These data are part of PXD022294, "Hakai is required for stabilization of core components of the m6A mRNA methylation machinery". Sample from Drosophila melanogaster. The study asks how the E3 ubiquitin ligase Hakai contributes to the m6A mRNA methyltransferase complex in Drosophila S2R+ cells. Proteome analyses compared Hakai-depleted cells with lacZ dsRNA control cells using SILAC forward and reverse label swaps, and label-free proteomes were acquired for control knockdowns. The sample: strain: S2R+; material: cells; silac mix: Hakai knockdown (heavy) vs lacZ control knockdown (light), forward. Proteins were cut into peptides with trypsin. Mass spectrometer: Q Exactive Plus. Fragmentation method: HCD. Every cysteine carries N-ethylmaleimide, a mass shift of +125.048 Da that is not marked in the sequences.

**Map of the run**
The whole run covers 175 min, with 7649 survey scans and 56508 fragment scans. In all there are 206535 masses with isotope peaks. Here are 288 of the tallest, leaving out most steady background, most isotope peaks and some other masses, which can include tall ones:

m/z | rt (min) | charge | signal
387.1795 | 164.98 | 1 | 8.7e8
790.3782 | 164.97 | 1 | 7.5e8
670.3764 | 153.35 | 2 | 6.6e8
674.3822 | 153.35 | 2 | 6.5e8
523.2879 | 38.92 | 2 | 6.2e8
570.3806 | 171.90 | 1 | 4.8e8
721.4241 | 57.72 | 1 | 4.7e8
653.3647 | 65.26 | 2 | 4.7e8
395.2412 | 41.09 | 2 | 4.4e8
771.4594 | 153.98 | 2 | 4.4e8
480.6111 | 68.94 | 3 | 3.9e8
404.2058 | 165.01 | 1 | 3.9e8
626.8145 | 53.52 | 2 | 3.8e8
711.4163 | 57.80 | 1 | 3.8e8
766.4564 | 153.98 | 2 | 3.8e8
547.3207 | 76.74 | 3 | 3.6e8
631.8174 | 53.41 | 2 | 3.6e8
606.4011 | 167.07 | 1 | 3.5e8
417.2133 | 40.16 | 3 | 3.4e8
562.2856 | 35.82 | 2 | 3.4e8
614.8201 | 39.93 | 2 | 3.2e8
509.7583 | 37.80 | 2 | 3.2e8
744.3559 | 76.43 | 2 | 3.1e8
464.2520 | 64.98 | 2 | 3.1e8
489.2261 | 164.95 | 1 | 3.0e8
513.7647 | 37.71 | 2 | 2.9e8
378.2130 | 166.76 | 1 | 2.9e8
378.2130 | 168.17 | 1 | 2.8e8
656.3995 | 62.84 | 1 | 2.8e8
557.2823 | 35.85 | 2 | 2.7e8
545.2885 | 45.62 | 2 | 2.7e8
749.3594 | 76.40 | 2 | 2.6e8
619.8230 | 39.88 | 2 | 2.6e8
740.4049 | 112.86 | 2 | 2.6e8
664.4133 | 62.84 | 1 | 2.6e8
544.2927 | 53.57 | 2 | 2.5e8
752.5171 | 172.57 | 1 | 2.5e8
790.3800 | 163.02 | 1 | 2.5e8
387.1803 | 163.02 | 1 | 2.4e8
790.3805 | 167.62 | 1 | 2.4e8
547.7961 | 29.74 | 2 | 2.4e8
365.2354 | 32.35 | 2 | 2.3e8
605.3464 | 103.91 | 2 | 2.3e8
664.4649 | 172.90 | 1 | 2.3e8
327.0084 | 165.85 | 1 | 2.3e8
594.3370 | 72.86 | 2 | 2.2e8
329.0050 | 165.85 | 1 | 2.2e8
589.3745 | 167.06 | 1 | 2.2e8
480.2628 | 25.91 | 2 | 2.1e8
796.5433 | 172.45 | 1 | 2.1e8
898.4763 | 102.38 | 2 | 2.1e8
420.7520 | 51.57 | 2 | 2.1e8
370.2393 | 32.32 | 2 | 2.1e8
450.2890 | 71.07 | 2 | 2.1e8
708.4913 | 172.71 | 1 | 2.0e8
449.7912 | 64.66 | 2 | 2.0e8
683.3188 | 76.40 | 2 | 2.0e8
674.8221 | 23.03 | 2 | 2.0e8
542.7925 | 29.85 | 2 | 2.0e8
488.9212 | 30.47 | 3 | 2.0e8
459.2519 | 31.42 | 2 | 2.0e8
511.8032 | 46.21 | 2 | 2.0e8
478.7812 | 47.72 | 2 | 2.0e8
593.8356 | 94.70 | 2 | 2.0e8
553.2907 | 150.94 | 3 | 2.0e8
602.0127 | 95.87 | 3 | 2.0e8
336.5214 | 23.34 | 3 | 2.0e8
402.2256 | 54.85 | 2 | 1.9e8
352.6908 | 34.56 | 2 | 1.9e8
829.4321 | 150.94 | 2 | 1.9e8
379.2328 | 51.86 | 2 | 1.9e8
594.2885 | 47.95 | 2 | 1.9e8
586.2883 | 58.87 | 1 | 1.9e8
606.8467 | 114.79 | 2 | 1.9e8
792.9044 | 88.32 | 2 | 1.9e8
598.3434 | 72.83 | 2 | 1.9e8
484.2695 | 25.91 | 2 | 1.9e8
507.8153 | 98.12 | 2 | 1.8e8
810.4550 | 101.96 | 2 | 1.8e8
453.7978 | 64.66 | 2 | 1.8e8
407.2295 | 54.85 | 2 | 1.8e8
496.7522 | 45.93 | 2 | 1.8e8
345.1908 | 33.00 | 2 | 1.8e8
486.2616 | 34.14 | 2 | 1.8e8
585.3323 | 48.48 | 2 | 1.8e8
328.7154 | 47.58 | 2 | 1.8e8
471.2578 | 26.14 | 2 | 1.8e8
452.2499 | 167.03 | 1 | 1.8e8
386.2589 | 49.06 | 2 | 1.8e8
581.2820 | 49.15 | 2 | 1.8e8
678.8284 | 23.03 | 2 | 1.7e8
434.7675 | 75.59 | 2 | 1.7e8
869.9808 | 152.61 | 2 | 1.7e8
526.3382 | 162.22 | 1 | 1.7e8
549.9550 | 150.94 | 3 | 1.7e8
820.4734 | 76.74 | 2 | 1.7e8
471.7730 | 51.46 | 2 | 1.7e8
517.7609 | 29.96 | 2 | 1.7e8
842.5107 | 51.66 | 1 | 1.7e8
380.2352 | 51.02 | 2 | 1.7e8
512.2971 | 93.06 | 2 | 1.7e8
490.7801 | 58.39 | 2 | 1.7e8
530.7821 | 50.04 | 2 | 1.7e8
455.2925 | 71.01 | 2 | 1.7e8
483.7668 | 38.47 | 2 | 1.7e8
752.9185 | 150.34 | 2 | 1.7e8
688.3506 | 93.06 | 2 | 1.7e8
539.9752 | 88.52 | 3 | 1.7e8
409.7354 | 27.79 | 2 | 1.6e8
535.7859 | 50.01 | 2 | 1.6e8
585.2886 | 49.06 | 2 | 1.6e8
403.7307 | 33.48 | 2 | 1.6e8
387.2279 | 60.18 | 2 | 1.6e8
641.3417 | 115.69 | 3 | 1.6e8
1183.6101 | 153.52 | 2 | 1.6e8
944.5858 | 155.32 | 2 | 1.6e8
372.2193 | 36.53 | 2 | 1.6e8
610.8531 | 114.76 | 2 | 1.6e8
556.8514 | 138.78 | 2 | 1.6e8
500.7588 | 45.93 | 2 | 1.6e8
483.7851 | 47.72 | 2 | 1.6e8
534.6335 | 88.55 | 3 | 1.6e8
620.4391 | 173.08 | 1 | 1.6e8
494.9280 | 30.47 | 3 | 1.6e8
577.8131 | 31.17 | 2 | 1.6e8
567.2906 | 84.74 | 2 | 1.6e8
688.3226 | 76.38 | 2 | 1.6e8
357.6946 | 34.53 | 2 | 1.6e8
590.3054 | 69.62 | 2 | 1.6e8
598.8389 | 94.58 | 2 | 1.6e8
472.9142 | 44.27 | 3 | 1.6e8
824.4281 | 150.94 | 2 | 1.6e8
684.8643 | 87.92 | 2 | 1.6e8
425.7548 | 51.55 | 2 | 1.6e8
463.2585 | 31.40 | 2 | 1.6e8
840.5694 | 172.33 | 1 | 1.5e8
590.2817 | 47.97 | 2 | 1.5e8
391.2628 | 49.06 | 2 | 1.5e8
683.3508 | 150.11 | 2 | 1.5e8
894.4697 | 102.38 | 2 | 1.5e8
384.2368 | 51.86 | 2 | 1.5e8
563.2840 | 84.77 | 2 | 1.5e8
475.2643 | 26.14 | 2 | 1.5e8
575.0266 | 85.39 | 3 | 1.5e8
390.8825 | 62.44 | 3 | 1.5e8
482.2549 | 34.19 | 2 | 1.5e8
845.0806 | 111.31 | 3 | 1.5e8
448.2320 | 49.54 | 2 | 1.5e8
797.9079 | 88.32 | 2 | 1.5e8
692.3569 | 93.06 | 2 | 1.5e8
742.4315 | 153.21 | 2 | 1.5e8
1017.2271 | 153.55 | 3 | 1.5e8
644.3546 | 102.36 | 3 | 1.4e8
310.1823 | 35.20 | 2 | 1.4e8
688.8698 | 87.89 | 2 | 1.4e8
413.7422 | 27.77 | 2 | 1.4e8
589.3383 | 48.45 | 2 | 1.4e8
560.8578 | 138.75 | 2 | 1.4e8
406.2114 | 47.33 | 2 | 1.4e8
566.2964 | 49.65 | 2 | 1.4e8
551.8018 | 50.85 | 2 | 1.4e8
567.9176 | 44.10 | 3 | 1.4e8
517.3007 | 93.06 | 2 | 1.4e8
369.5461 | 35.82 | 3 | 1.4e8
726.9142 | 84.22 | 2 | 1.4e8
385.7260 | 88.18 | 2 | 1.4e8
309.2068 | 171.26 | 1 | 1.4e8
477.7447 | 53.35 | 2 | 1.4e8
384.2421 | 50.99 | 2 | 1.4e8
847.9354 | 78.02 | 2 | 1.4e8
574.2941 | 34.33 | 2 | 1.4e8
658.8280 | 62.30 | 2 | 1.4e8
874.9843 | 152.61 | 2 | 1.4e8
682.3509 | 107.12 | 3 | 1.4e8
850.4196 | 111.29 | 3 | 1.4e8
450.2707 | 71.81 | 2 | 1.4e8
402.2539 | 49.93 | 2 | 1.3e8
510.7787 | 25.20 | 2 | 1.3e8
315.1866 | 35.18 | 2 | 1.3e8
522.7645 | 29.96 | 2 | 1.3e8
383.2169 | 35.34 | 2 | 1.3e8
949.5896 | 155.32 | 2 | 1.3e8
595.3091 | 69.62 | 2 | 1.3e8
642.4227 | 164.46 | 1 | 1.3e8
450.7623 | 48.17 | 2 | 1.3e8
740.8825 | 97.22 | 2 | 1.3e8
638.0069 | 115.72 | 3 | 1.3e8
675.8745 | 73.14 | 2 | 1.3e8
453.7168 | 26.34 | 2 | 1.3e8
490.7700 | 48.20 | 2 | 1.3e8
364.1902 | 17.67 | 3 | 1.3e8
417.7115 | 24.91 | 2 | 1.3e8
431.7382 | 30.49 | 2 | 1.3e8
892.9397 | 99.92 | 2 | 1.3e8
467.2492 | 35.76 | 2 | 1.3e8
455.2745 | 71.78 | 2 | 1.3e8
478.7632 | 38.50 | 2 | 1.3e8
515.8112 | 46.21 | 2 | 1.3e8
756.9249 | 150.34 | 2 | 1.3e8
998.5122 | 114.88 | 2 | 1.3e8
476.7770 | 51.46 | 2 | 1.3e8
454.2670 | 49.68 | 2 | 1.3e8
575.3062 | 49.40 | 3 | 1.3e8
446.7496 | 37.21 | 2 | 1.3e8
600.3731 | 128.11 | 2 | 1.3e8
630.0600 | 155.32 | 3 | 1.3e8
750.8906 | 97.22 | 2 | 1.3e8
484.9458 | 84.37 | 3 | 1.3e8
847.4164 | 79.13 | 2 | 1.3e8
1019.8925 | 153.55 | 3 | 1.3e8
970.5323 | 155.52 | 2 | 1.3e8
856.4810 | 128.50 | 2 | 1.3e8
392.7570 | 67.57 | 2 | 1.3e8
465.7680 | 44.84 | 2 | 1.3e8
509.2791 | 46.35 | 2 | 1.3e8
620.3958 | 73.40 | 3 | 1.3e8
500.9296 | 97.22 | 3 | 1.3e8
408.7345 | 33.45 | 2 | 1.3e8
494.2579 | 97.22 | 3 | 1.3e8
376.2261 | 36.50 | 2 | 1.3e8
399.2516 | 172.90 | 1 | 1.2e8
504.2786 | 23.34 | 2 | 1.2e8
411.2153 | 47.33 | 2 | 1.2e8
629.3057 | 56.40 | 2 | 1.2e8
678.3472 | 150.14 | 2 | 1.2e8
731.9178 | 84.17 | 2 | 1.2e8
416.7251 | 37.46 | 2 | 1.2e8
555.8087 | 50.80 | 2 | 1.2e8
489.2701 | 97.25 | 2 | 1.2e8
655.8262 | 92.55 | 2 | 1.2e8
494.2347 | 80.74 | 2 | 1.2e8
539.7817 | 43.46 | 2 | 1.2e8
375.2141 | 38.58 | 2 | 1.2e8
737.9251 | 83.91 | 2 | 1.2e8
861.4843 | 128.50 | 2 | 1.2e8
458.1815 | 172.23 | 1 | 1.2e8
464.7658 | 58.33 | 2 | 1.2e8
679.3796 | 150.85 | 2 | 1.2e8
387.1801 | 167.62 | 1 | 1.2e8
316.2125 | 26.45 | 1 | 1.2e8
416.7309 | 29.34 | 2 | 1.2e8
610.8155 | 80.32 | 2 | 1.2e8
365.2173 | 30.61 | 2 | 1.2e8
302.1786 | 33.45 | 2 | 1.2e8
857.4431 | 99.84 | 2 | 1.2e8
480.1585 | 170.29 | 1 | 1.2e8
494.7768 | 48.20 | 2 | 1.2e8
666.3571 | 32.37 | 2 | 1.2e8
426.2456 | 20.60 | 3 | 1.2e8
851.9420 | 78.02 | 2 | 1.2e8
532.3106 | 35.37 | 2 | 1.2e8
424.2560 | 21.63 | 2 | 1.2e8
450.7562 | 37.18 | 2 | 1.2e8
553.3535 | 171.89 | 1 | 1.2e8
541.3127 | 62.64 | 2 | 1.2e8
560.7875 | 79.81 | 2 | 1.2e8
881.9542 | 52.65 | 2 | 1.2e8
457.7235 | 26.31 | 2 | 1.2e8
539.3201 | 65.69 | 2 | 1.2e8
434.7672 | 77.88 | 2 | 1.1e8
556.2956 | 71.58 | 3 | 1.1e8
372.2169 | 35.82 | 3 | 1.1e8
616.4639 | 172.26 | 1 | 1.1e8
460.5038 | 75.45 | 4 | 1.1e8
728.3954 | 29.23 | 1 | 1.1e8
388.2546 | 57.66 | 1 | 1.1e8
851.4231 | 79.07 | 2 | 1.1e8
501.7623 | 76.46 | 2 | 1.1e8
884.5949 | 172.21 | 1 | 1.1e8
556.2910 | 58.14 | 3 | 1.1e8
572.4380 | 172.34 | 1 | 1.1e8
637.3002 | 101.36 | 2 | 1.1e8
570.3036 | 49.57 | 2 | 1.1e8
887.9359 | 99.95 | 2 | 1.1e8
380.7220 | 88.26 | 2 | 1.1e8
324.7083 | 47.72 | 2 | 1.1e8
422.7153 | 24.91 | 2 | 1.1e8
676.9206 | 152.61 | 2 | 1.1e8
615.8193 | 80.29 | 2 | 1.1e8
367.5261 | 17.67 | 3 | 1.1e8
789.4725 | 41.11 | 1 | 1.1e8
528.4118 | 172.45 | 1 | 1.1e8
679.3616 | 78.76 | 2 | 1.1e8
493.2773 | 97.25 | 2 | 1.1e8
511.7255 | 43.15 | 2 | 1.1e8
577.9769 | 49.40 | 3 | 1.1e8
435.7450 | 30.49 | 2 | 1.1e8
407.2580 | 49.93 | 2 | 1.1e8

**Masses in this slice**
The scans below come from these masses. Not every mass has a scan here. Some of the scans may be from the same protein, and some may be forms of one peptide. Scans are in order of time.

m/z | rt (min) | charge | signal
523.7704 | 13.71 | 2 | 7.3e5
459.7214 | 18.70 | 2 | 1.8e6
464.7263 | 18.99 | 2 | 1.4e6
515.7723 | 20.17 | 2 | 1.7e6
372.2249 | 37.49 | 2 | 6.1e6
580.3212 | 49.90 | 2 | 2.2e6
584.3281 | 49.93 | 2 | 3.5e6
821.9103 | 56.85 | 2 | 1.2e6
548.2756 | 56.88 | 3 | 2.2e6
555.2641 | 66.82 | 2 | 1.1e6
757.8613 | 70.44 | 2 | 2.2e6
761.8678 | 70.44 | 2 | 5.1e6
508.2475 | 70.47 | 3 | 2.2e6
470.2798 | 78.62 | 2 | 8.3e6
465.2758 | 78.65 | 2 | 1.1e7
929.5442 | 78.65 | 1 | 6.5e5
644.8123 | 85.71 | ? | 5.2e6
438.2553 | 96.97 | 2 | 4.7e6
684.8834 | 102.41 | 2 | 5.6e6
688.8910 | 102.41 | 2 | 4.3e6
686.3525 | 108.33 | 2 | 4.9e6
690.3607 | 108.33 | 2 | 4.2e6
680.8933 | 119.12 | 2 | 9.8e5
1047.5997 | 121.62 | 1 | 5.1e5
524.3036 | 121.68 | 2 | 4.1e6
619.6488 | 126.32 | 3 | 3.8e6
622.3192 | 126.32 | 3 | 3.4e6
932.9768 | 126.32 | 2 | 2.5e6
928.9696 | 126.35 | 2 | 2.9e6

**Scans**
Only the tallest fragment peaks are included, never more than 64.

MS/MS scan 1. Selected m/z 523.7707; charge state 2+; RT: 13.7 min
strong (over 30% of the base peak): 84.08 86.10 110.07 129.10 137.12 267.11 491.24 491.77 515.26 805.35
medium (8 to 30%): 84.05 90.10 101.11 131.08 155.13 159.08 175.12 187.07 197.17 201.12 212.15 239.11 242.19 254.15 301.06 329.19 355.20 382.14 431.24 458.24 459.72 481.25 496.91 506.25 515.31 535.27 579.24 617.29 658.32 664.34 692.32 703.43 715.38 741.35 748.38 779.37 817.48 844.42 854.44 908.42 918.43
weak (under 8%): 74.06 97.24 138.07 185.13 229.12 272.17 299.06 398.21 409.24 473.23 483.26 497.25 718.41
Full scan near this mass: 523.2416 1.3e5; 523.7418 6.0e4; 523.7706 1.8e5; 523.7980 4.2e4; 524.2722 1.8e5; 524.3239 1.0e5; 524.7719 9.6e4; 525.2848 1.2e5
Best match: KIM(+15.99)AEEGPR
Estimated confidence: almost certain
From: Electrogenic aspartate/glutamate antiporter Aralar, mitochondrial (Aralar, Q9VA73)
Annotation:
491.77	precursor-64^2
84.08	immonium K-17
86.10	immonium L/I
515.26	precursor-17^2
805.35	y7
741.35	y7-64
329.19	y3
918.43	y8
658.32	y6
175.12	y1
854.44	y8-64
458.24	y4
101.11	a1
459.72	y8^2
242.19	b2
84.05	immonium E-18
272.17	y2

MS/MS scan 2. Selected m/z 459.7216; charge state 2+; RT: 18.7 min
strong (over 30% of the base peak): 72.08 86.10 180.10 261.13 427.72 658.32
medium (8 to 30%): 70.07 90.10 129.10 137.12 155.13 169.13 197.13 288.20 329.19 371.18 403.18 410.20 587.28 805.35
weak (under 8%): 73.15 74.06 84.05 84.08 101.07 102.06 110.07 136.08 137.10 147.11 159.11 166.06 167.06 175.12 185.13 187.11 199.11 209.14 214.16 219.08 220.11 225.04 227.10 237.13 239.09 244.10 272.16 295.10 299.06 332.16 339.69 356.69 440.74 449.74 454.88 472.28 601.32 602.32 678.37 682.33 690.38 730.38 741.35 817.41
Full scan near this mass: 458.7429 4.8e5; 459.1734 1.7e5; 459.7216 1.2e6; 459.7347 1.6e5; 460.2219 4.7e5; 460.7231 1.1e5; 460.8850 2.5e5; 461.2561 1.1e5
Relative to scan 1, the neutral mass is about 128.10 Da lighter. Shared peaks include that scan's y1, y3, y6 and y7.
Best match: IM(+15.99)AEEGPR
Estimated confidence: almost certain
From: Electrogenic aspartate/glutamate antiporter Aralar, mitochondrial (Aralar, Q9VA73)
Annotation:
86.10	immonium L/I
658.32	y6
427.72	precursor-64^2
261.13	b2
805.35	y7
403.18	y7^2
197.13	b2-64
70.07	immonium P
371.18	y7-64^2
587.28	y5
329.19	y3
741.35	y7-64
175.12	y1
332.16	b3
84.05	immonium E-18
102.06	immonium E
219.08	int M(+15.99)A

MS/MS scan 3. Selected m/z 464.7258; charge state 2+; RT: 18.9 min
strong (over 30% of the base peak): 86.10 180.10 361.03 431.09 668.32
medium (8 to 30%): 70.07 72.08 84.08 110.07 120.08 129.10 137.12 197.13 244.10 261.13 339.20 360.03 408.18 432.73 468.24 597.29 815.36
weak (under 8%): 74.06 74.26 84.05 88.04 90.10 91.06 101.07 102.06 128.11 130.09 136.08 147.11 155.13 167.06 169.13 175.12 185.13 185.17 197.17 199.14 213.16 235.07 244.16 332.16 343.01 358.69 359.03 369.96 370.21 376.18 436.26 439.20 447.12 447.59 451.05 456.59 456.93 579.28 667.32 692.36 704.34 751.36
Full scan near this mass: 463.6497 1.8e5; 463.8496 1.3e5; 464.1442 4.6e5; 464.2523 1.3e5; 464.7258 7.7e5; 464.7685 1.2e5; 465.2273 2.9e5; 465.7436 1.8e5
Compared with scan 2, the neutral mass is about 10.01 Da heavier. The peaks in common include scan 2's b2 and b3. Moved by the same mass: that scan's y1 to 185.13, y3 to 339.20, y5 to 597.29, y6 to 668.32, y7 to 815.36.
Best match: IM(+15.99)AEEGPR(+10.01)
Estimated confidence: almost certain
From: Electrogenic aspartate/glutamate antiporter Aralar, mitochondrial (Aralar, Q9VA73)
Annotation:
86.10	immonium L/I
668.32	y6
432.73	precursor-64^2
815.36	y7
261.13	b2
597.29	y5
408.18	y7^2
339.20	y3
70.07	immonium P
468.24	y4
197.13	b2-64
376.18	y7-64^2
751.36	y7-64
332.16	b3
102.06	immonium E
185.13	y1
84.05	immonium E-18
579.28	y5-18

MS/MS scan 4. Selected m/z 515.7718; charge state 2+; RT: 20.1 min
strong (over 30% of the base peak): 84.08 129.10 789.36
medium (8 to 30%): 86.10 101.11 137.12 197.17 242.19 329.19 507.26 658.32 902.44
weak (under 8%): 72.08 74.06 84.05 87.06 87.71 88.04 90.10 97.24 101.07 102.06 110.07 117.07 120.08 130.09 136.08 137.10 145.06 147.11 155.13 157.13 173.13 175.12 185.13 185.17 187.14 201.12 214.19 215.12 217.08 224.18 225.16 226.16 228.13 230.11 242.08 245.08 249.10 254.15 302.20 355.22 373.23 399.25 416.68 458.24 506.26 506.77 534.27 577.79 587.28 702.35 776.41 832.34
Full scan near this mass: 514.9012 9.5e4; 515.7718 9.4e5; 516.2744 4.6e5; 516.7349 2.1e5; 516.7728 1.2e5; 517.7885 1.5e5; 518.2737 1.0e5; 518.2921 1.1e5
Compared with scan 1, this peptide measures about 16.00 Da lighter. Recurring here: that scan's b2, y1, y3, y4 and y6. Shifted by that mass: that scan's y7 to 789.36, y8 to 902.44.
Best match: KIMAEEGPR
Estimated confidence: almost certain
From: Electrogenic aspartate/glutamate antiporter Aralar, mitochondrial (Aralar, Q9VA73)
Annotation:
789.36	y7
84.08	immonium K-17
902.44	y8
86.10	immonium L/I
658.32	y6
507.26	precursor-17^2
329.19	y3
242.19	b2
101.11	a1
225.16	b2-17
587.28	y5
175.12	y1
458.24	y4
84.05	immonium E-18
224.18	b2-18
102.06	immonium E
506.77	precursor-18^2
214.19	a2
373.23	b3
355.22	b3-18
702.35	b6

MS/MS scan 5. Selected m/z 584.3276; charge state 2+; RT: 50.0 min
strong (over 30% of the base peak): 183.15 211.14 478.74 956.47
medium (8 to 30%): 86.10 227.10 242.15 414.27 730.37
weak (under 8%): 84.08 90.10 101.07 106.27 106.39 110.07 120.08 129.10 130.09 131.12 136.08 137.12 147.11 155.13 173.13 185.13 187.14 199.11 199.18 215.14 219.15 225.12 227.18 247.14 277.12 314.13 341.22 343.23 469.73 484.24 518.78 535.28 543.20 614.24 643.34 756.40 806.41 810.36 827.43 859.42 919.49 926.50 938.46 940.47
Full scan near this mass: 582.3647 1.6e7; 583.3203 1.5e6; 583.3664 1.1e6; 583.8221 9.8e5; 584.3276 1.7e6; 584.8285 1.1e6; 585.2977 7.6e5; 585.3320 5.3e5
Best match: LQVAGEIASGSK(+8.01)
Estimated confidence: about even
From: Electrogenic aspartate/glutamate antiporter Aralar, mitochondrial (Aralar, Q9VA73), if the peptide is right
Annotation:
86.10	immonium L/I
242.15	b2
827.43	y9
225.12	b2-17
137.12	y1-18
341.22	b3
756.40	y8
518.78	y11-18^2
101.07	immonium Q
155.13	y1

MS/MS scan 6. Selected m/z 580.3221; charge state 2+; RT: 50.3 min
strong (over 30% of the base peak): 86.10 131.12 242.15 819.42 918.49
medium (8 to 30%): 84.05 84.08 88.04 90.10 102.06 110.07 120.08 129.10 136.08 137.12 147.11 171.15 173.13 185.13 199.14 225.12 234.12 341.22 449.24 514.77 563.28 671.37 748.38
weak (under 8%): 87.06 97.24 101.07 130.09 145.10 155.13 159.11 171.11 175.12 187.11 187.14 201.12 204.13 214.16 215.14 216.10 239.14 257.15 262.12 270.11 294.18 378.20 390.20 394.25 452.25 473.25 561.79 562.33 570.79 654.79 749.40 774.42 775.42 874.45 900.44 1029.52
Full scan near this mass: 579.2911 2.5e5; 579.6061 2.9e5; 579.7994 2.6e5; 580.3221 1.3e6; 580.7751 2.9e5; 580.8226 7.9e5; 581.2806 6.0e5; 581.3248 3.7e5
Best match: LQVAGEIASGSK
Estimated confidence: almost certain
From: Electrogenic aspartate/glutamate antiporter Aralar, mitochondrial (Aralar, Q9VA73)
Annotation:
86.10	immonium L/I
242.15	b2
918.49	y10
819.42	y9
748.38	y8
129.10	y1-18
225.12	b2-17
341.22	b3
147.11	y1
185.13	int IA
84.08	immonium K-17
84.05	immonium E-18
102.06	immonium E
449.24	y5
514.77	y11-18^2
101.07	immonium Q
378.20	y4
216.10	int ASG
214.16	a2
130.09	y1-17
452.25	b5-17
1029.52	y11-17
171.11	int VA

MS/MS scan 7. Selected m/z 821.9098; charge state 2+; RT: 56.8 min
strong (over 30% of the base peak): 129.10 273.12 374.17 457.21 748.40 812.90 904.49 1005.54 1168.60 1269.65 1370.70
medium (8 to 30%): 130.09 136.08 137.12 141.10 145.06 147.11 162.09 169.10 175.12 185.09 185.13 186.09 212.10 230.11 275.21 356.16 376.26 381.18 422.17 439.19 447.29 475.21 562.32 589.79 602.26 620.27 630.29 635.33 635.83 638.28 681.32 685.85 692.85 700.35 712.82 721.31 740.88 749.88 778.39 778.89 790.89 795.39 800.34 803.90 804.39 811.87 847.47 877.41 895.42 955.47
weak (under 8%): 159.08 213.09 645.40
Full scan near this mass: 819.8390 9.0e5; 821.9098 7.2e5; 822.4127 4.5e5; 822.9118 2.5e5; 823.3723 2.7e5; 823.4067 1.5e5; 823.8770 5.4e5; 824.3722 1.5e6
Best match: SGQTTYTGVWDATKK
Estimated confidence: almost certain
From: Electrogenic aspartate/glutamate antiporter Aralar, mitochondrial (Aralar, Q9VA73)
Annotation:
1005.54	y9
1168.60	y10
904.49	y8
1269.65	y11
1370.70	y12
812.90	precursor-18^2
273.12	b3
129.10	y1-18
748.40	y6
374.17	b4
457.21	b5-18
685.85	y12^2
447.29	y4
620.27	b6-18
356.16	b4-18
145.06	b2
562.32	y5
147.11	y1
136.08	immonium Y
212.10	int QT-18
740.88	y13-18^2
275.21	y2
376.26	y3
749.88	y13^2
230.11	int QT
475.21	b5
721.31	b7-18
847.47	y7
130.09	y1-17
778.89	y14^2 iso1
877.41	b9-18
186.09	int GQ
895.42	b9
635.83	y11^2 iso1
638.28	b6
778.39	y14^2
635.33	y11^2
159.08	int TG

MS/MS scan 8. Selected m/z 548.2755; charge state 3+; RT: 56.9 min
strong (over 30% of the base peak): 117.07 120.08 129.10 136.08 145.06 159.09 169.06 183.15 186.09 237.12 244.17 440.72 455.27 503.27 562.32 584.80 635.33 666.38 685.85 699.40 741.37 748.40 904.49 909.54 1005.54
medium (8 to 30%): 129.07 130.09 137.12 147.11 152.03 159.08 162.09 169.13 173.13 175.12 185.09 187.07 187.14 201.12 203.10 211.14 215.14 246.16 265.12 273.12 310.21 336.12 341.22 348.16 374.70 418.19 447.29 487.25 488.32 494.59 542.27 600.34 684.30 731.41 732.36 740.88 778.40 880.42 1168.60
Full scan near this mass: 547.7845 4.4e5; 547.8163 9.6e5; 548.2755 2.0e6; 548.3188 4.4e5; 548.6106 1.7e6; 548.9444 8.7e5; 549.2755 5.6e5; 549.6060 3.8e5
The same neutral mass as scan 7, at another charge and at about the same time. Shared peaks include that scan's y5, y6, y8, y9, y10, y11^2, y12^2 and y14^2.
Best match: SGQTTYTGVWDATKK
Estimated confidence: almost certain
From: Electrogenic aspartate/glutamate antiporter Aralar, mitochondrial (Aralar, Q9VA73)
Annotation:
136.08	immonium Y
748.40	y6
685.85	y12^2
145.06	b2
904.49	y8
1005.54	y9
129.10	y1-18
584.80	y10^2
635.33	y11^2
562.32	y5
741.37	y13-17^2
503.27	y9^2
117.07	a2
159.09	immonium W
237.12	int TY-28
273.12	b3
447.29	y4
147.11	y1
374.70	y6^2
159.08	int TG
1168.60	y10
130.09	y1-17
265.12	int TY
203.10	int TT
185.09	int TT-18
542.27	precursor-18^3
778.40	y14^2
740.88	y13-18^2
187.07	int DA
Apparently also in the isolation window: GQPIVLGADPK, 2+, precursor 547.82. Ions: b2 186.09, y2 244.17, y5 487.25, y6 600.34, y7 699.40, y9 909.54

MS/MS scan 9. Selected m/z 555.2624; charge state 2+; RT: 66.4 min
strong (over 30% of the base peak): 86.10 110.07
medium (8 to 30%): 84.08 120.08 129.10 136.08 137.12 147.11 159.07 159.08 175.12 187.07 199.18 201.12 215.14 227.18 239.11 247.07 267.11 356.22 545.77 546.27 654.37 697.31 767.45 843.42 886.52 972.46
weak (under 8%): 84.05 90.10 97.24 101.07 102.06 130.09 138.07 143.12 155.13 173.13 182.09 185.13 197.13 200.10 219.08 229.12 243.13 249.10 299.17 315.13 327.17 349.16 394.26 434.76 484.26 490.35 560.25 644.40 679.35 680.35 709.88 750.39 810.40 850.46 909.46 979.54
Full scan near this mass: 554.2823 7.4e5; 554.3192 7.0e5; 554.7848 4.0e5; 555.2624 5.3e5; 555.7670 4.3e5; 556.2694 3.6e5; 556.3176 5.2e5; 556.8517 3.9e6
Best match: HEGFMGLYR
Estimated confidence: highly likely
From: Electrogenic aspartate/glutamate antiporter Aralar, mitochondrial (Aralar, Q9VA73)
Annotation:
86.10	immonium L/I
110.07	immonium H
843.42	y7
267.11	b2
972.46	y8
175.12	y1
136.08	immonium Y
239.11	a2
120.08	immonium F
102.06	immonium E
249.10	b2-18
84.05	immonium E-18

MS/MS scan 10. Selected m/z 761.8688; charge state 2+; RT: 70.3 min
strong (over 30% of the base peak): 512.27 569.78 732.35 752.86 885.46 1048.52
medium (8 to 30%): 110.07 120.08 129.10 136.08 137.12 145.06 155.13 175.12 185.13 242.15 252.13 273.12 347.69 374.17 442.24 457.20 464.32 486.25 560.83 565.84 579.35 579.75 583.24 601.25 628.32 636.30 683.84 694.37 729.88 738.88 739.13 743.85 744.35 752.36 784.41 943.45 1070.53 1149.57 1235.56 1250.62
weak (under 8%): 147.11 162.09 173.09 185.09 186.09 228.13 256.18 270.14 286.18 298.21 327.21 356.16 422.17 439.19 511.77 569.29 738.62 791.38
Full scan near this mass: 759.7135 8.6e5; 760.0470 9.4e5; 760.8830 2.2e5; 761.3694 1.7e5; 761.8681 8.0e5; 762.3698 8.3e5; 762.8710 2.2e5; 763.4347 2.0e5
Against scan 8, this peptide measures about 120.08 Da lighter. The peaks in common include that scan's b2 and b3. Moved by the same mass: that scan's y4 to 327.21 (y3 here), y5 to 442.24 (y4 here), y6 to 628.32 (y5 here), y8 to 784.41 (y7 here), y9 to 885.46 (y8 here).
Best match: SGQTTYTGVWDATK(+8.01)
Estimated confidence: almost certain
From: Electrogenic aspartate/glutamate antiporter Aralar, mitochondrial (Aralar, Q9VA73)
Annotation:
752.86	precursor-18^2
1048.52	y9
885.46	y8
1149.57	y10
784.41	y7
1250.62	y11
136.08	immonium Y
137.12	y1-18
273.12	b3
628.32	y5
145.06	b2
155.13	y1
374.17	b4
457.20	b5-18
442.24	y4
256.18	y2
356.16	b4-18
327.21	y3

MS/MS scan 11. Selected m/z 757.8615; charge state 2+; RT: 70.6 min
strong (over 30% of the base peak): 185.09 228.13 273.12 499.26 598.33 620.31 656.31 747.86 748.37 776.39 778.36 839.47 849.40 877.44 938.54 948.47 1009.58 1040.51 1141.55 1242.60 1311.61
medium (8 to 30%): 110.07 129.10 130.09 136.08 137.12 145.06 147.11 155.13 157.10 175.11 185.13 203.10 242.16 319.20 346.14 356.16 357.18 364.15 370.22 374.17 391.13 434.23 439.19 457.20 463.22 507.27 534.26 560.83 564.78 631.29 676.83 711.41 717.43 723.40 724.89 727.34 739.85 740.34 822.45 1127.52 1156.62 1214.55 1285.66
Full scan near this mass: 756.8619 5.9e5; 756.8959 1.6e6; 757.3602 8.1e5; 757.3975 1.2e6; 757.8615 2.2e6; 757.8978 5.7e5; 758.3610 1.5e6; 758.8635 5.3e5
Relative to scan 10, the neutral mass is about 8.01 Da lighter. Shared peaks include scan 10's b2, b3 and b4. Moved by the same mass: scan 10's y1 to 147.11, y3 to 319.20, y4 to 434.23, y5 to 620.31, y7 to 776.39.
Best match: SGQTTYTGVWDATK
Estimated confidence: almost certain
From: Electrogenic aspartate/glutamate antiporter Aralar, mitochondrial (Aralar, Q9VA73)
Annotation:
1040.51	y9
877.44	y8
1242.60	y11
1141.55	y10
776.39	y7
620.31	y5
273.12	b3
145.06	b2
130.09	y1-17
129.10	y1-18
136.08	immonium Y
434.23	y4
147.11	y1
374.17	b4
457.20	b5-18
319.20	y3
676.83	y12-18^2
356.16	b4-18

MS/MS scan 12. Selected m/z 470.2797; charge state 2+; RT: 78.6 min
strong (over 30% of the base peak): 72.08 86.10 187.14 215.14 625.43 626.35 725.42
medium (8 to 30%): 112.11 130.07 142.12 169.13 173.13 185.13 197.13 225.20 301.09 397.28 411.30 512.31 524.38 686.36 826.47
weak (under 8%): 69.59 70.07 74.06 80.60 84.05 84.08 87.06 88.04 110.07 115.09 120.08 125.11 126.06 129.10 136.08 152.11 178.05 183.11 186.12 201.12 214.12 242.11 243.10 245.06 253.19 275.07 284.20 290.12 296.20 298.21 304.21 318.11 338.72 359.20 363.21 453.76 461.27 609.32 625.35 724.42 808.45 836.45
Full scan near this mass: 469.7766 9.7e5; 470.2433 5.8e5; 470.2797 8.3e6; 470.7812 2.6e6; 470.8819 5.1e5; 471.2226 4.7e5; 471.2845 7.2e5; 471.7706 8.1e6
Best match: LTVNDLVR(+10.01)
Estimated confidence: almost certain
From: Electrogenic aspartate/glutamate antiporter Aralar, mitochondrial (Aralar, Q9VA73)
Annotation:
86.10	immonium L/I
725.42	y6
626.35	y5
187.14	a2
72.08	immonium V
215.14	b2
826.47	y7
185.13	y1
197.13	b2-18
173.13	int TV-28
512.31	y4
397.28	y3
296.20	b3-18
201.12	int TV
284.20	y2
74.06	immonium T
214.12	int VN
363.21	y6^2
186.12	int VN-28
183.11	int TV-18
87.06	immonium N
461.27	precursor-18^2
609.32	y5-17
808.45	y7-18
88.04	immonium D

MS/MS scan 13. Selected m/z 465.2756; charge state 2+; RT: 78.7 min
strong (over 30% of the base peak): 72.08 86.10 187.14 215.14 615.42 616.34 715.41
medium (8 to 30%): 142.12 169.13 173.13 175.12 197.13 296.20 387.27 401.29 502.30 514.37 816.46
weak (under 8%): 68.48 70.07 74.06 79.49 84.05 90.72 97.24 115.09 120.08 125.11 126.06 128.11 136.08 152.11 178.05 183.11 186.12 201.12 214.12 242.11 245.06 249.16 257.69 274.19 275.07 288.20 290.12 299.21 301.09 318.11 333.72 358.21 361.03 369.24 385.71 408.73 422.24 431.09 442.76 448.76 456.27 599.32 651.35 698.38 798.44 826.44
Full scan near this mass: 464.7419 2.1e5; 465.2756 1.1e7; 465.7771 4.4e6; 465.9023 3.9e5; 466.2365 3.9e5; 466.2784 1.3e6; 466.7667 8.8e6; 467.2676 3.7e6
Relative to scan 12, this peptide measures about 10.01 Da lighter. Recurring here: that scan's b2. Shifted by that mass: scan 12's y1 to 175.12, y2 to 274.19, y3 to 387.27, y4 to 502.30, y5 to 616.34.
Best match: LTVNDLVR
Estimated confidence: almost certain
From: Electrogenic aspartate/glutamate antiporter Aralar, mitochondrial (Aralar, Q9VA73)
Annotation:
86.10	immonium L/I
715.41	y6
616.34	y5
187.14	a2
215.14	b2
72.08	immonium V
816.46	y7
197.13	b2-18
175.12	y1
502.30	y4
173.13	int TV-28
387.27	y3
296.20	b3-18
201.12	int TV
74.06	immonium T
274.19	y2
456.27	precursor-18^2
599.32	y5-17
358.21	y6^2
214.12	int VN
183.11	int TV-18
408.73	y7^2
698.38	y6-17
186.12	int VN-28
798.44	y7-18

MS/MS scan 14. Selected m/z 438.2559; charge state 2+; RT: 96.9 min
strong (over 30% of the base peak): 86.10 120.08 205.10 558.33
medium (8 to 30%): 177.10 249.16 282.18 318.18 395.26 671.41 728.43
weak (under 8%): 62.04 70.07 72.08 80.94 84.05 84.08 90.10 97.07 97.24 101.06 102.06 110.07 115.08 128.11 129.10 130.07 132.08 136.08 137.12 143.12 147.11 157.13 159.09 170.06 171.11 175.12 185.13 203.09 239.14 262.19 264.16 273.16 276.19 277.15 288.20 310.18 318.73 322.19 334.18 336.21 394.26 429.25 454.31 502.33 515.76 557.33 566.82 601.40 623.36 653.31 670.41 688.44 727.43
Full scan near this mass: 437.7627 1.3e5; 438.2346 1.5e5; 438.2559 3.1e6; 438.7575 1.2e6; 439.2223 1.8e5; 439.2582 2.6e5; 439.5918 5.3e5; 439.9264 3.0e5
Best match: FGLYLPR(+10.01)
Estimated confidence: almost certain
From: Electrogenic aspartate/glutamate antiporter Aralar, mitochondrial (Aralar, Q9VA73)
Annotation:
120.08	immonium F
86.10	immonium L/I
558.33	y4
205.10	b2
728.43	y6
395.26	y3
671.41	y5
282.18	y2
177.10	a2
318.18	b3
249.16	int LY-28
136.08	immonium Y
70.07	immonium P
185.13	y1
277.15	int LY
336.21	y5^2
143.12	int GL-28
429.25	precursor-18^2
334.18	int GLY
171.11	int GL

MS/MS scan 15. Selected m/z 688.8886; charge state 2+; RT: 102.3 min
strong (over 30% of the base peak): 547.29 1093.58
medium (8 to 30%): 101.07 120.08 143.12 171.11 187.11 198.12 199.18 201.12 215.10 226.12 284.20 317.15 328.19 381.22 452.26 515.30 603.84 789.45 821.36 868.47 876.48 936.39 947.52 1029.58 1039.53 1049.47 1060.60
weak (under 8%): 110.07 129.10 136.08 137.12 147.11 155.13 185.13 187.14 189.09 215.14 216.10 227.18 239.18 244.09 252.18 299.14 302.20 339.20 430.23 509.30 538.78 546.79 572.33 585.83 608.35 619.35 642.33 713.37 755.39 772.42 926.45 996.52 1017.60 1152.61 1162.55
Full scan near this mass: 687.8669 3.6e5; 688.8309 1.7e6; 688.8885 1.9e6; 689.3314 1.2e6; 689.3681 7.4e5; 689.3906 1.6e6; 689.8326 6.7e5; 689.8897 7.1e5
Best match: GLLPQLM(+15.99)GVAPEK(+8.01)
Estimated confidence: almost certain
From: Electrogenic aspartate/glutamate antiporter Aralar, mitochondrial (Aralar, Q9VA73)
Annotation:
547.29	y10^2
1093.58	y10
101.07	immonium Q
171.11	b2
381.22	y3
603.84	y11^2
1029.58	y10-64
868.47	y8
452.26	y4
515.30	y10-64^2
143.12	a2
284.20	b3
339.20	int LPQ
155.13	y1
137.12	y1-18
509.30	b5
755.39	y7
642.33	int PQLM(+15.99)GV
608.35	y6
996.52	y9
538.78	y10-17^2

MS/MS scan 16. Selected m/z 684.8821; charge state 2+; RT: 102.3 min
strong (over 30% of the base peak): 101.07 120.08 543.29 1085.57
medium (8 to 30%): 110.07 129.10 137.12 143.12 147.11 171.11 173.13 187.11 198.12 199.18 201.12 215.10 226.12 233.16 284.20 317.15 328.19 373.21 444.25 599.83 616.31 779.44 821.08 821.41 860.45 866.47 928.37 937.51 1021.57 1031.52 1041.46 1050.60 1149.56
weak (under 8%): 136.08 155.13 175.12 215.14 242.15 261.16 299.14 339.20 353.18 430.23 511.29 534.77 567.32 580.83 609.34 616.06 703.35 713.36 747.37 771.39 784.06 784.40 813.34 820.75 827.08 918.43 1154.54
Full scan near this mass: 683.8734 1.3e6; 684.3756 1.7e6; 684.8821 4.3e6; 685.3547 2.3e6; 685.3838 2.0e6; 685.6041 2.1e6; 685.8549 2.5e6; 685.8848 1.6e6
Relative to scan 15, the neutral mass is about 8.01 Da lighter. Shared peaks include scan 15's b2 and b3. Moved by the same mass: scan 15's y1 to 147.11, y3 to 373.21, y4 to 444.25, y7 to 747.37, y8 to 860.45.
Best match: GLLPQLM(+15.99)GVAPEK
Estimated confidence: almost certain
From: Electrogenic aspartate/glutamate antiporter Aralar, mitochondrial (Aralar, Q9VA73)
Annotation:
543.29	y10^2
1085.57	y10
101.07	immonium Q
171.11	b2
373.21	y3
444.25	y4
599.83	y11^2
1021.57	y10-64
143.12	a2
860.45	y8
147.11	y1
129.10	y1-18
284.20	b3
339.20	int LPQ
747.37	y7
511.29	y10-64^2
534.77	y10-17^2

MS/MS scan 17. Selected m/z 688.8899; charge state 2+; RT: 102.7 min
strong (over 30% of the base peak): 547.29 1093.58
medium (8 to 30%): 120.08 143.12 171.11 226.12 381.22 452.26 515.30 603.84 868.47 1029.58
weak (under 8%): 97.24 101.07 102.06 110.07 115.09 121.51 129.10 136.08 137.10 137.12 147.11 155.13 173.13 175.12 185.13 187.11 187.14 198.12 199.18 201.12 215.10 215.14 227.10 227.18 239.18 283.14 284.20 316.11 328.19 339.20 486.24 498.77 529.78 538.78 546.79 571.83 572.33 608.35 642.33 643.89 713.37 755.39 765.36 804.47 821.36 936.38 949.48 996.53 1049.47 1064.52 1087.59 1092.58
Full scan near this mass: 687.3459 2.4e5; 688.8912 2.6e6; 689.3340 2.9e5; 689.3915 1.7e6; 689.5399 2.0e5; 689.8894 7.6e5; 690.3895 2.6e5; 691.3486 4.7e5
The same precursor as scan 15 and at about the same time. Recurring here: that scan's y3, y4, y6, y7, y8, y10, y10^2 and y11^2.
Best match: GLLPQLM(+15.99)GVAPEK(+8.01)
Estimated confidence: almost certain
From: Electrogenic aspartate/glutamate antiporter Aralar, mitochondrial (Aralar, Q9VA73)
Annotation:
547.29	y10^2
1093.58	y10
171.11	b2
381.22	y3
603.84	y11^2
1029.58	y10-64
226.12	int PQ
143.12	a2
452.26	y4
515.30	y10-64^2
868.47	y8
284.20	b3
155.13	y1
608.35	y6
755.39	y7
137.12	y1-18
339.20	int LPQ
199.18	int LL-28
642.33	int PQLM(+15.99)GV
538.78	y10-17^2
198.12	int PQ-28
227.18	int LL
804.47	y8-64
486.24	int PQLM(+15.99)
571.83	y11-64^2
102.06	immonium E
101.07	immonium Q
227.10	int PE
498.77	y9^2

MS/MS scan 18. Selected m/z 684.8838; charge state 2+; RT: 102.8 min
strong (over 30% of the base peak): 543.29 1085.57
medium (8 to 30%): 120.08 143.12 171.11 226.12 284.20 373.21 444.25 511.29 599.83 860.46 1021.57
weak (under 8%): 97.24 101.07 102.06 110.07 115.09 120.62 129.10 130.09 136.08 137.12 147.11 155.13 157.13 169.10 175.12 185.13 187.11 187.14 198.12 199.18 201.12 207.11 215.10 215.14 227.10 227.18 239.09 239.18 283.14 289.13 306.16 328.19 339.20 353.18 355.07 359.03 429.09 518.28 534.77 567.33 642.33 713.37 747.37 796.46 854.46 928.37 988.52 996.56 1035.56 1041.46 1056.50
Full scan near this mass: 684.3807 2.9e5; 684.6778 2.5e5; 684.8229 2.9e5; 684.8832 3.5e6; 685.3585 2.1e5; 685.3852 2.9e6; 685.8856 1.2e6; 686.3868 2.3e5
Same precursor as scan 16 and at about the same time. Recurring here: scan 16's y1, y3, y4, y7, y8, y10, y10^2 and y11^2.
Best match: GLLPQLM(+15.99)GVAPEK
Estimated confidence: almost certain
From: Electrogenic aspartate/glutamate antiporter Aralar, mitochondrial (Aralar, Q9VA73)
Annotation:
543.29	y10^2
1085.57	y10
171.11	b2
373.21	y3
226.12	int PQ
599.83	y11^2
1021.57	y10-64
143.12	a2
860.46	y8
444.25	y4
284.20	b3
511.29	y10-64^2
147.11	y1
129.10	y1-18
199.18	int LL-28
747.37	y7
339.20	int LPQ
642.33	int PQLM(+15.99)GV
534.77	y10-17^2
227.18	int LL
101.07	immonium Q
102.06	immonium E
988.52	y9
796.46	y8-64
227.10	int PE
130.09	y1-17
198.12	int PQ-28
996.56	b10
169.10	int AP

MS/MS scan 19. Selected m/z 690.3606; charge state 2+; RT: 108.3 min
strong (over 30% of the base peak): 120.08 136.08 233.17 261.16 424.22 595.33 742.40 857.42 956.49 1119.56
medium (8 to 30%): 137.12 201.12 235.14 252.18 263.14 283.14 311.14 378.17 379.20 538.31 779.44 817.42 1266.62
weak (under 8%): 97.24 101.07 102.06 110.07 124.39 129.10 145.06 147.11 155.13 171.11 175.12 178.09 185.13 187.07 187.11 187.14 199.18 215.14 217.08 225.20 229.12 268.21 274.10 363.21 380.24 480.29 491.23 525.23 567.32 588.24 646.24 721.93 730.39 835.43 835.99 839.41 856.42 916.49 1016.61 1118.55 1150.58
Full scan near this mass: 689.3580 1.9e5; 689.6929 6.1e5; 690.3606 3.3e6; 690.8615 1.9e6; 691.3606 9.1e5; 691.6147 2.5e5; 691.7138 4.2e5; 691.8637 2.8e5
Best match: LFYVDFGGTQPK(+8.01)
Estimated confidence: almost certain
From: Electrogenic aspartate/glutamate antiporter Aralar, mitochondrial (Aralar, Q9VA73)
Annotation:
233.17	a2
857.42	y8
261.16	b2
1119.56	y10
120.08	immonium F
136.08	immonium Y
956.49	y9
742.40	y7
424.22	b3
595.33	y6
235.14	int YV-28
252.18	y2
378.17	int YVD
263.14	int YV
311.14	int FY
283.14	int FY-28
538.31	y5
137.12	y1-18
1266.62	y11
155.13	y1
363.21	y3-17
101.07	immonium Q
380.24	y3
525.23	int FYVD
839.41	y8-18

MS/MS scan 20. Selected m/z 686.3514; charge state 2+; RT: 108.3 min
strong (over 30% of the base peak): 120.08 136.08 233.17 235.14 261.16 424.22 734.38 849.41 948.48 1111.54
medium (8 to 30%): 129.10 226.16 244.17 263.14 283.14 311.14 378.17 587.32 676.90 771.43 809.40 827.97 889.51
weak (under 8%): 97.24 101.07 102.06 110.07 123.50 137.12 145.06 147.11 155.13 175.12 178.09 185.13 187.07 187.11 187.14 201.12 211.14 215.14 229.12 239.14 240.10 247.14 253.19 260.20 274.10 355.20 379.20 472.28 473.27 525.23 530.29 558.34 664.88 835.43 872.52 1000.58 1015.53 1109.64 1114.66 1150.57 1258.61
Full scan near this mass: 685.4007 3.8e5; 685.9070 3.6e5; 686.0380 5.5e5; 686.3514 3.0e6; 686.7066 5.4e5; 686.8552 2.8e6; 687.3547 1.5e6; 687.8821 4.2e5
Relative to scan 19, the neutral mass is about 8.02 Da lighter. Recurring here: that scan's b2 and b3. Shifted by that mass: that scan's y1 to 147.11, y2 to 244.17, y5 to 530.29, y6 to 587.32, y7 to 734.38.
Best match: LFYVDFGGTQPK
Estimated confidence: almost certain
From: Electrogenic aspartate/glutamate antiporter Aralar, mitochondrial (Aralar, Q9VA73)
Annotation:
233.17	a2
261.16	b2
849.41	y8
120.08	immonium F
1111.54	y10
136.08	immonium Y
948.48	y9
424.22	b3
734.38	y7
235.14	int YV-28
587.32	y6
244.17	y2
129.10	y1-18
263.14	int YV
378.17	int YVD
283.14	int FY-28
226.16	y2-18
311.14	int FY
147.11	y1
1258.61	y11
530.29	y5
101.07	immonium Q
525.23	int FYVD
355.20	y3-17
473.27	y4
Apparently also in the isolation window: VELDHLGAVTDVSYSPDLK, 3+, precursor 686.69. Ions: b2 229.12, y2 260.20, y4 472.28, y7 809.40, b8 835.43, b11 1150.57

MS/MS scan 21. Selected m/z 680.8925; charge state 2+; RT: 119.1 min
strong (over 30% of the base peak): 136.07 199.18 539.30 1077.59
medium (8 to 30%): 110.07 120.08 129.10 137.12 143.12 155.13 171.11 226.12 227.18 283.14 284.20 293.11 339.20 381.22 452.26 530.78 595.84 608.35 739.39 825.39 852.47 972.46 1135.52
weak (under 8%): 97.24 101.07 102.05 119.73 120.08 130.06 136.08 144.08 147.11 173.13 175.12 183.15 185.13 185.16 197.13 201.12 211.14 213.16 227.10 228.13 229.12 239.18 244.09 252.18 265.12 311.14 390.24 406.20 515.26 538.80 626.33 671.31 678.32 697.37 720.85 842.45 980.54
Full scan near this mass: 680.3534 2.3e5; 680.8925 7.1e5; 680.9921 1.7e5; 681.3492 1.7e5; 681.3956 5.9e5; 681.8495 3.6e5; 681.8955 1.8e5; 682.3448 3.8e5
Relative to scan 15, the neutral mass is about 15.99 Da lighter. The peaks in common include that scan's b2, b3, y1, y3, y4 and y6. Shifted by that mass, divided by the ion's charge: scan 15's y7 to 739.39, y8 to 852.47, y9 to 980.54, y10 to 1077.59, y10^2 to 539.30.
Best match: GLLPQLMGVAPEK(+8.01)
Estimated confidence: almost certain
From: Electrogenic aspartate/glutamate antiporter Aralar, mitochondrial (Aralar, Q9VA73)
Annotation:
539.30	y10^2
1077.59	y10
199.18	int LL-28
226.12	int PQ
852.47	y8
227.18	int LL
171.11	b2
381.22	y3
739.39	y7
452.26	y4
339.20	int LPQ
608.35	y6
595.84	y11^2
143.12	a2
284.20	b3
530.78	y10-17^2
155.13	y1
137.12	y1-18
980.54	y9
183.15	int LP-28
211.14	int LP
227.10	int PE
626.33	int PQLMGV
102.05	immonium E
228.13	int GVA
101.07	immonium Q

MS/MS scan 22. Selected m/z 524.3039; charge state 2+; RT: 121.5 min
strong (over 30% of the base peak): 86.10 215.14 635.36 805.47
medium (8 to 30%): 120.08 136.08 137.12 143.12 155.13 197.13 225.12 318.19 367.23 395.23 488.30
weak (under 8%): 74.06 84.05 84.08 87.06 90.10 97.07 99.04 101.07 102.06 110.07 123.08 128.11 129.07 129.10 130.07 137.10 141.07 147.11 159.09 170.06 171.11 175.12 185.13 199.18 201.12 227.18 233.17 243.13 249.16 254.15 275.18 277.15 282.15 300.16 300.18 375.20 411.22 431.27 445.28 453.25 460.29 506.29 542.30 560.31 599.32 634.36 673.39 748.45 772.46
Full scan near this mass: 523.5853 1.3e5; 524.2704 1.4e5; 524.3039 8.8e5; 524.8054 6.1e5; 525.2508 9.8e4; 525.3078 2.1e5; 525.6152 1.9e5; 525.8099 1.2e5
Best match: ELGLFGLYK(+8.01)
Estimated confidence: almost certain
From: Electrogenic aspartate/glutamate antiporter Aralar, mitochondrial (Aralar, Q9VA73)
Annotation:
86.10	immonium L/I
635.36	y5
215.14	a2
805.47	y7
488.30	y4
318.19	y2
143.12	int LG-28
120.08	immonium F
225.12	b2-18
155.13	y1
136.08	immonium Y
395.23	b4-18
137.12	y1-18
102.06	a1
171.11	int LG
243.13	b2
84.05	immonium E-18
249.16	int LY-28
599.32	b6-18
431.27	y3
748.45	y6
300.18	y2-18
542.30	b5-18
560.31	b5
300.16	b3
277.15	int LY
375.20	int GLFG
282.15	b3-18

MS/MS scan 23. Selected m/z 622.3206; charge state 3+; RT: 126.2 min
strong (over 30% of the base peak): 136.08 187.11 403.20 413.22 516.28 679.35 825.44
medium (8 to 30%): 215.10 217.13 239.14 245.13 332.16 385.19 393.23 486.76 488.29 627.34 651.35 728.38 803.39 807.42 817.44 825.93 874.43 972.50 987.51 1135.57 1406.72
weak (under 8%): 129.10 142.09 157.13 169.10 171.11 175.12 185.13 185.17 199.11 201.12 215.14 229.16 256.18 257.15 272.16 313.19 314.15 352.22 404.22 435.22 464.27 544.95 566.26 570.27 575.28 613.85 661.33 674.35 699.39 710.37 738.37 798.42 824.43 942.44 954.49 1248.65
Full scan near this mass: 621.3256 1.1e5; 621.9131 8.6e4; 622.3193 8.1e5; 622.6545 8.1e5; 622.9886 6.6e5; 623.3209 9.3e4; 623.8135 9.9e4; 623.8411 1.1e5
Best match: DVPFSAIYFPTYAHTK(+8.01)
Estimated confidence: almost certain
From: Electrogenic aspartate/glutamate antiporter Aralar, mitochondrial (Aralar, Q9VA73)
Annotation:
187.11	a2
825.44	y7
413.22	y7^2
679.35	int PFSAIY
136.08	immonium Y
516.28	int PFSAI
403.20	int PFSA
1135.57	y9
217.13	int PF-28
972.50	y8
807.42	y7-18
728.38	y6
215.10	b2
245.13	int PF
332.16	int PFS
627.34	y5
393.23	y3
825.93	y14^2
1406.72	y12
486.76	y8^2
464.27	y4
185.13	int AI
1248.65	y10
199.11	int PT
157.13	int AI-28
272.16	int SAI
314.15	int PFS-18
570.27	int PTYAH
256.18	y2
404.22	y7-18^2
171.11	int PT-28
435.22	int SAIY
954.49	y8-18
710.37	y6-18

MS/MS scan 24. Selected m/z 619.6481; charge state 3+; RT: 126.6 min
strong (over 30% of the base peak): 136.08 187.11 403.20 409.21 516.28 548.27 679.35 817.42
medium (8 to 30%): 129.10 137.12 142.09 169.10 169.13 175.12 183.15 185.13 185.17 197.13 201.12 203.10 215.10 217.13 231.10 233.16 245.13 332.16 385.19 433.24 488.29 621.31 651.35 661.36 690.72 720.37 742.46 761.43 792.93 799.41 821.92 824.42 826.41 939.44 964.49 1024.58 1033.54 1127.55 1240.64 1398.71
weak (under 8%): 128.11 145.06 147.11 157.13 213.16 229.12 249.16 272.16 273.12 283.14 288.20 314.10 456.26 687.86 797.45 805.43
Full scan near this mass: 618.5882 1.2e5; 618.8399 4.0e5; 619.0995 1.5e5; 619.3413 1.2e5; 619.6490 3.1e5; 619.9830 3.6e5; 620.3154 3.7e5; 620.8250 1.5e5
Compared with scan 23, the neutral mass is about 8.02 Da lighter. Shared peaks include scan 23's b2. Shifted by that mass, divided by the ion's charge: that scan's y4 to 456.26, y6 to 720.37, y7 to 817.42, y7^2 to 409.21, y8 to 964.49.
Best match: DVPFSAIYFPTYAHTK
Estimated confidence: almost certain
From: Electrogenic aspartate/glutamate antiporter Aralar, mitochondrial (Aralar, Q9VA73)
Annotation:
187.11	a2
817.42	y7
136.08	immonium Y
409.21	y7^2
679.35	int PFSAIY
516.28	int PFSAI
403.20	int PFSA
1127.55	y9
217.13	int PF-28
964.49	y8
129.10	y1-18
799.41	y7-18
215.10	b2
245.13	int PF
720.37	y6
185.13	int AI
332.16	int PFS
169.13	int VP-28
821.92	y14^2
1398.71	y12
197.13	int VP
1240.64	y10
157.13	int AI-28
147.11	y1
456.26	y4
272.16	int SAI

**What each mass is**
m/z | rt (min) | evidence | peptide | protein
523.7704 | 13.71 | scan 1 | KIM(+15.99)AEEGPR | Aralar
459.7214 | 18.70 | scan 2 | IM(+15.99)AEEGPR | Aralar
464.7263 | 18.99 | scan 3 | IM(+15.99)AEEGPR(+10.01) | Aralar
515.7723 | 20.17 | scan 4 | KIMAEEGPR | Aralar
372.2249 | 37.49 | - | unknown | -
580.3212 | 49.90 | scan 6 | LQVAGEIASGSK | Aralar
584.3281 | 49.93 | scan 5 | LQVAGEIASGSK(+8.01) (uncertain) | Aralar, if the peptide is right
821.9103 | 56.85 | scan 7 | SGQTTYTGVWDATKK | Aralar
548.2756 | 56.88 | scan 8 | SGQTTYTGVWDATKK | Aralar
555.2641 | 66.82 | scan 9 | HEGFMGLYR | Aralar
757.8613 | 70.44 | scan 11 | SGQTTYTGVWDATK | Aralar
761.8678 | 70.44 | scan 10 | SGQTTYTGVWDATK(+8.01) | Aralar
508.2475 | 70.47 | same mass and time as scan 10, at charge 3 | SGQTTYTGVWDATK(+8.01) | Aralar
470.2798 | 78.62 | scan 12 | LTVNDLVR(+10.01) | Aralar
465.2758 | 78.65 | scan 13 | LTVNDLVR | Aralar
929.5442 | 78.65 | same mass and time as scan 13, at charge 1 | LTVNDLVR | Aralar
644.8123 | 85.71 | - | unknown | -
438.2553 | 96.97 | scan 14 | FGLYLPR(+10.01) | Aralar
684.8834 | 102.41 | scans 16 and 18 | GLLPQLM(+15.99)GVAPEK | Aralar
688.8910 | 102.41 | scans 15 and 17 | GLLPQLM(+15.99)GVAPEK(+8.01) | Aralar
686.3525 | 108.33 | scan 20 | LFYVDFGGTQPK | Aralar
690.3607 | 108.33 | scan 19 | LFYVDFGGTQPK(+8.01) | Aralar
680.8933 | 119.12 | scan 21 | GLLPQLMGVAPEK(+8.01) | Aralar
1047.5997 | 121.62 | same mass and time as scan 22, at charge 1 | ELGLFGLYK(+8.01) | Aralar
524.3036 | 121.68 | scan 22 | ELGLFGLYK(+8.01) | Aralar
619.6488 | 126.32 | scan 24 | DVPFSAIYFPTYAHTK | Aralar
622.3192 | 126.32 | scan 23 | DVPFSAIYFPTYAHTK(+8.01) | Aralar
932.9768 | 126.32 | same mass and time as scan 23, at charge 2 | DVPFSAIYFPTYAHTK(+8.01) | Aralar
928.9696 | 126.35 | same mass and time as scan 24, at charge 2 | DVPFSAIYFPTYAHTK | Aralar

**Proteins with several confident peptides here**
- Scans 1, 2, 3, 4, 6, 7, 8, 9, 10, 11, 12, 13, 14, 15, 16, 17, 18, 19, 20, 21, 22, 23 and 24: 12 peptides of Electrogenic aspartate/glutamate antiporter Aralar, mitochondrial (Aralar, Q9VA73). These scans cover residues 397-418, 422-429, 469-480, 489-497, 506-521, 567-589, 619-630 and 673-679 of its 695 residues. Scan 5 may belong here too.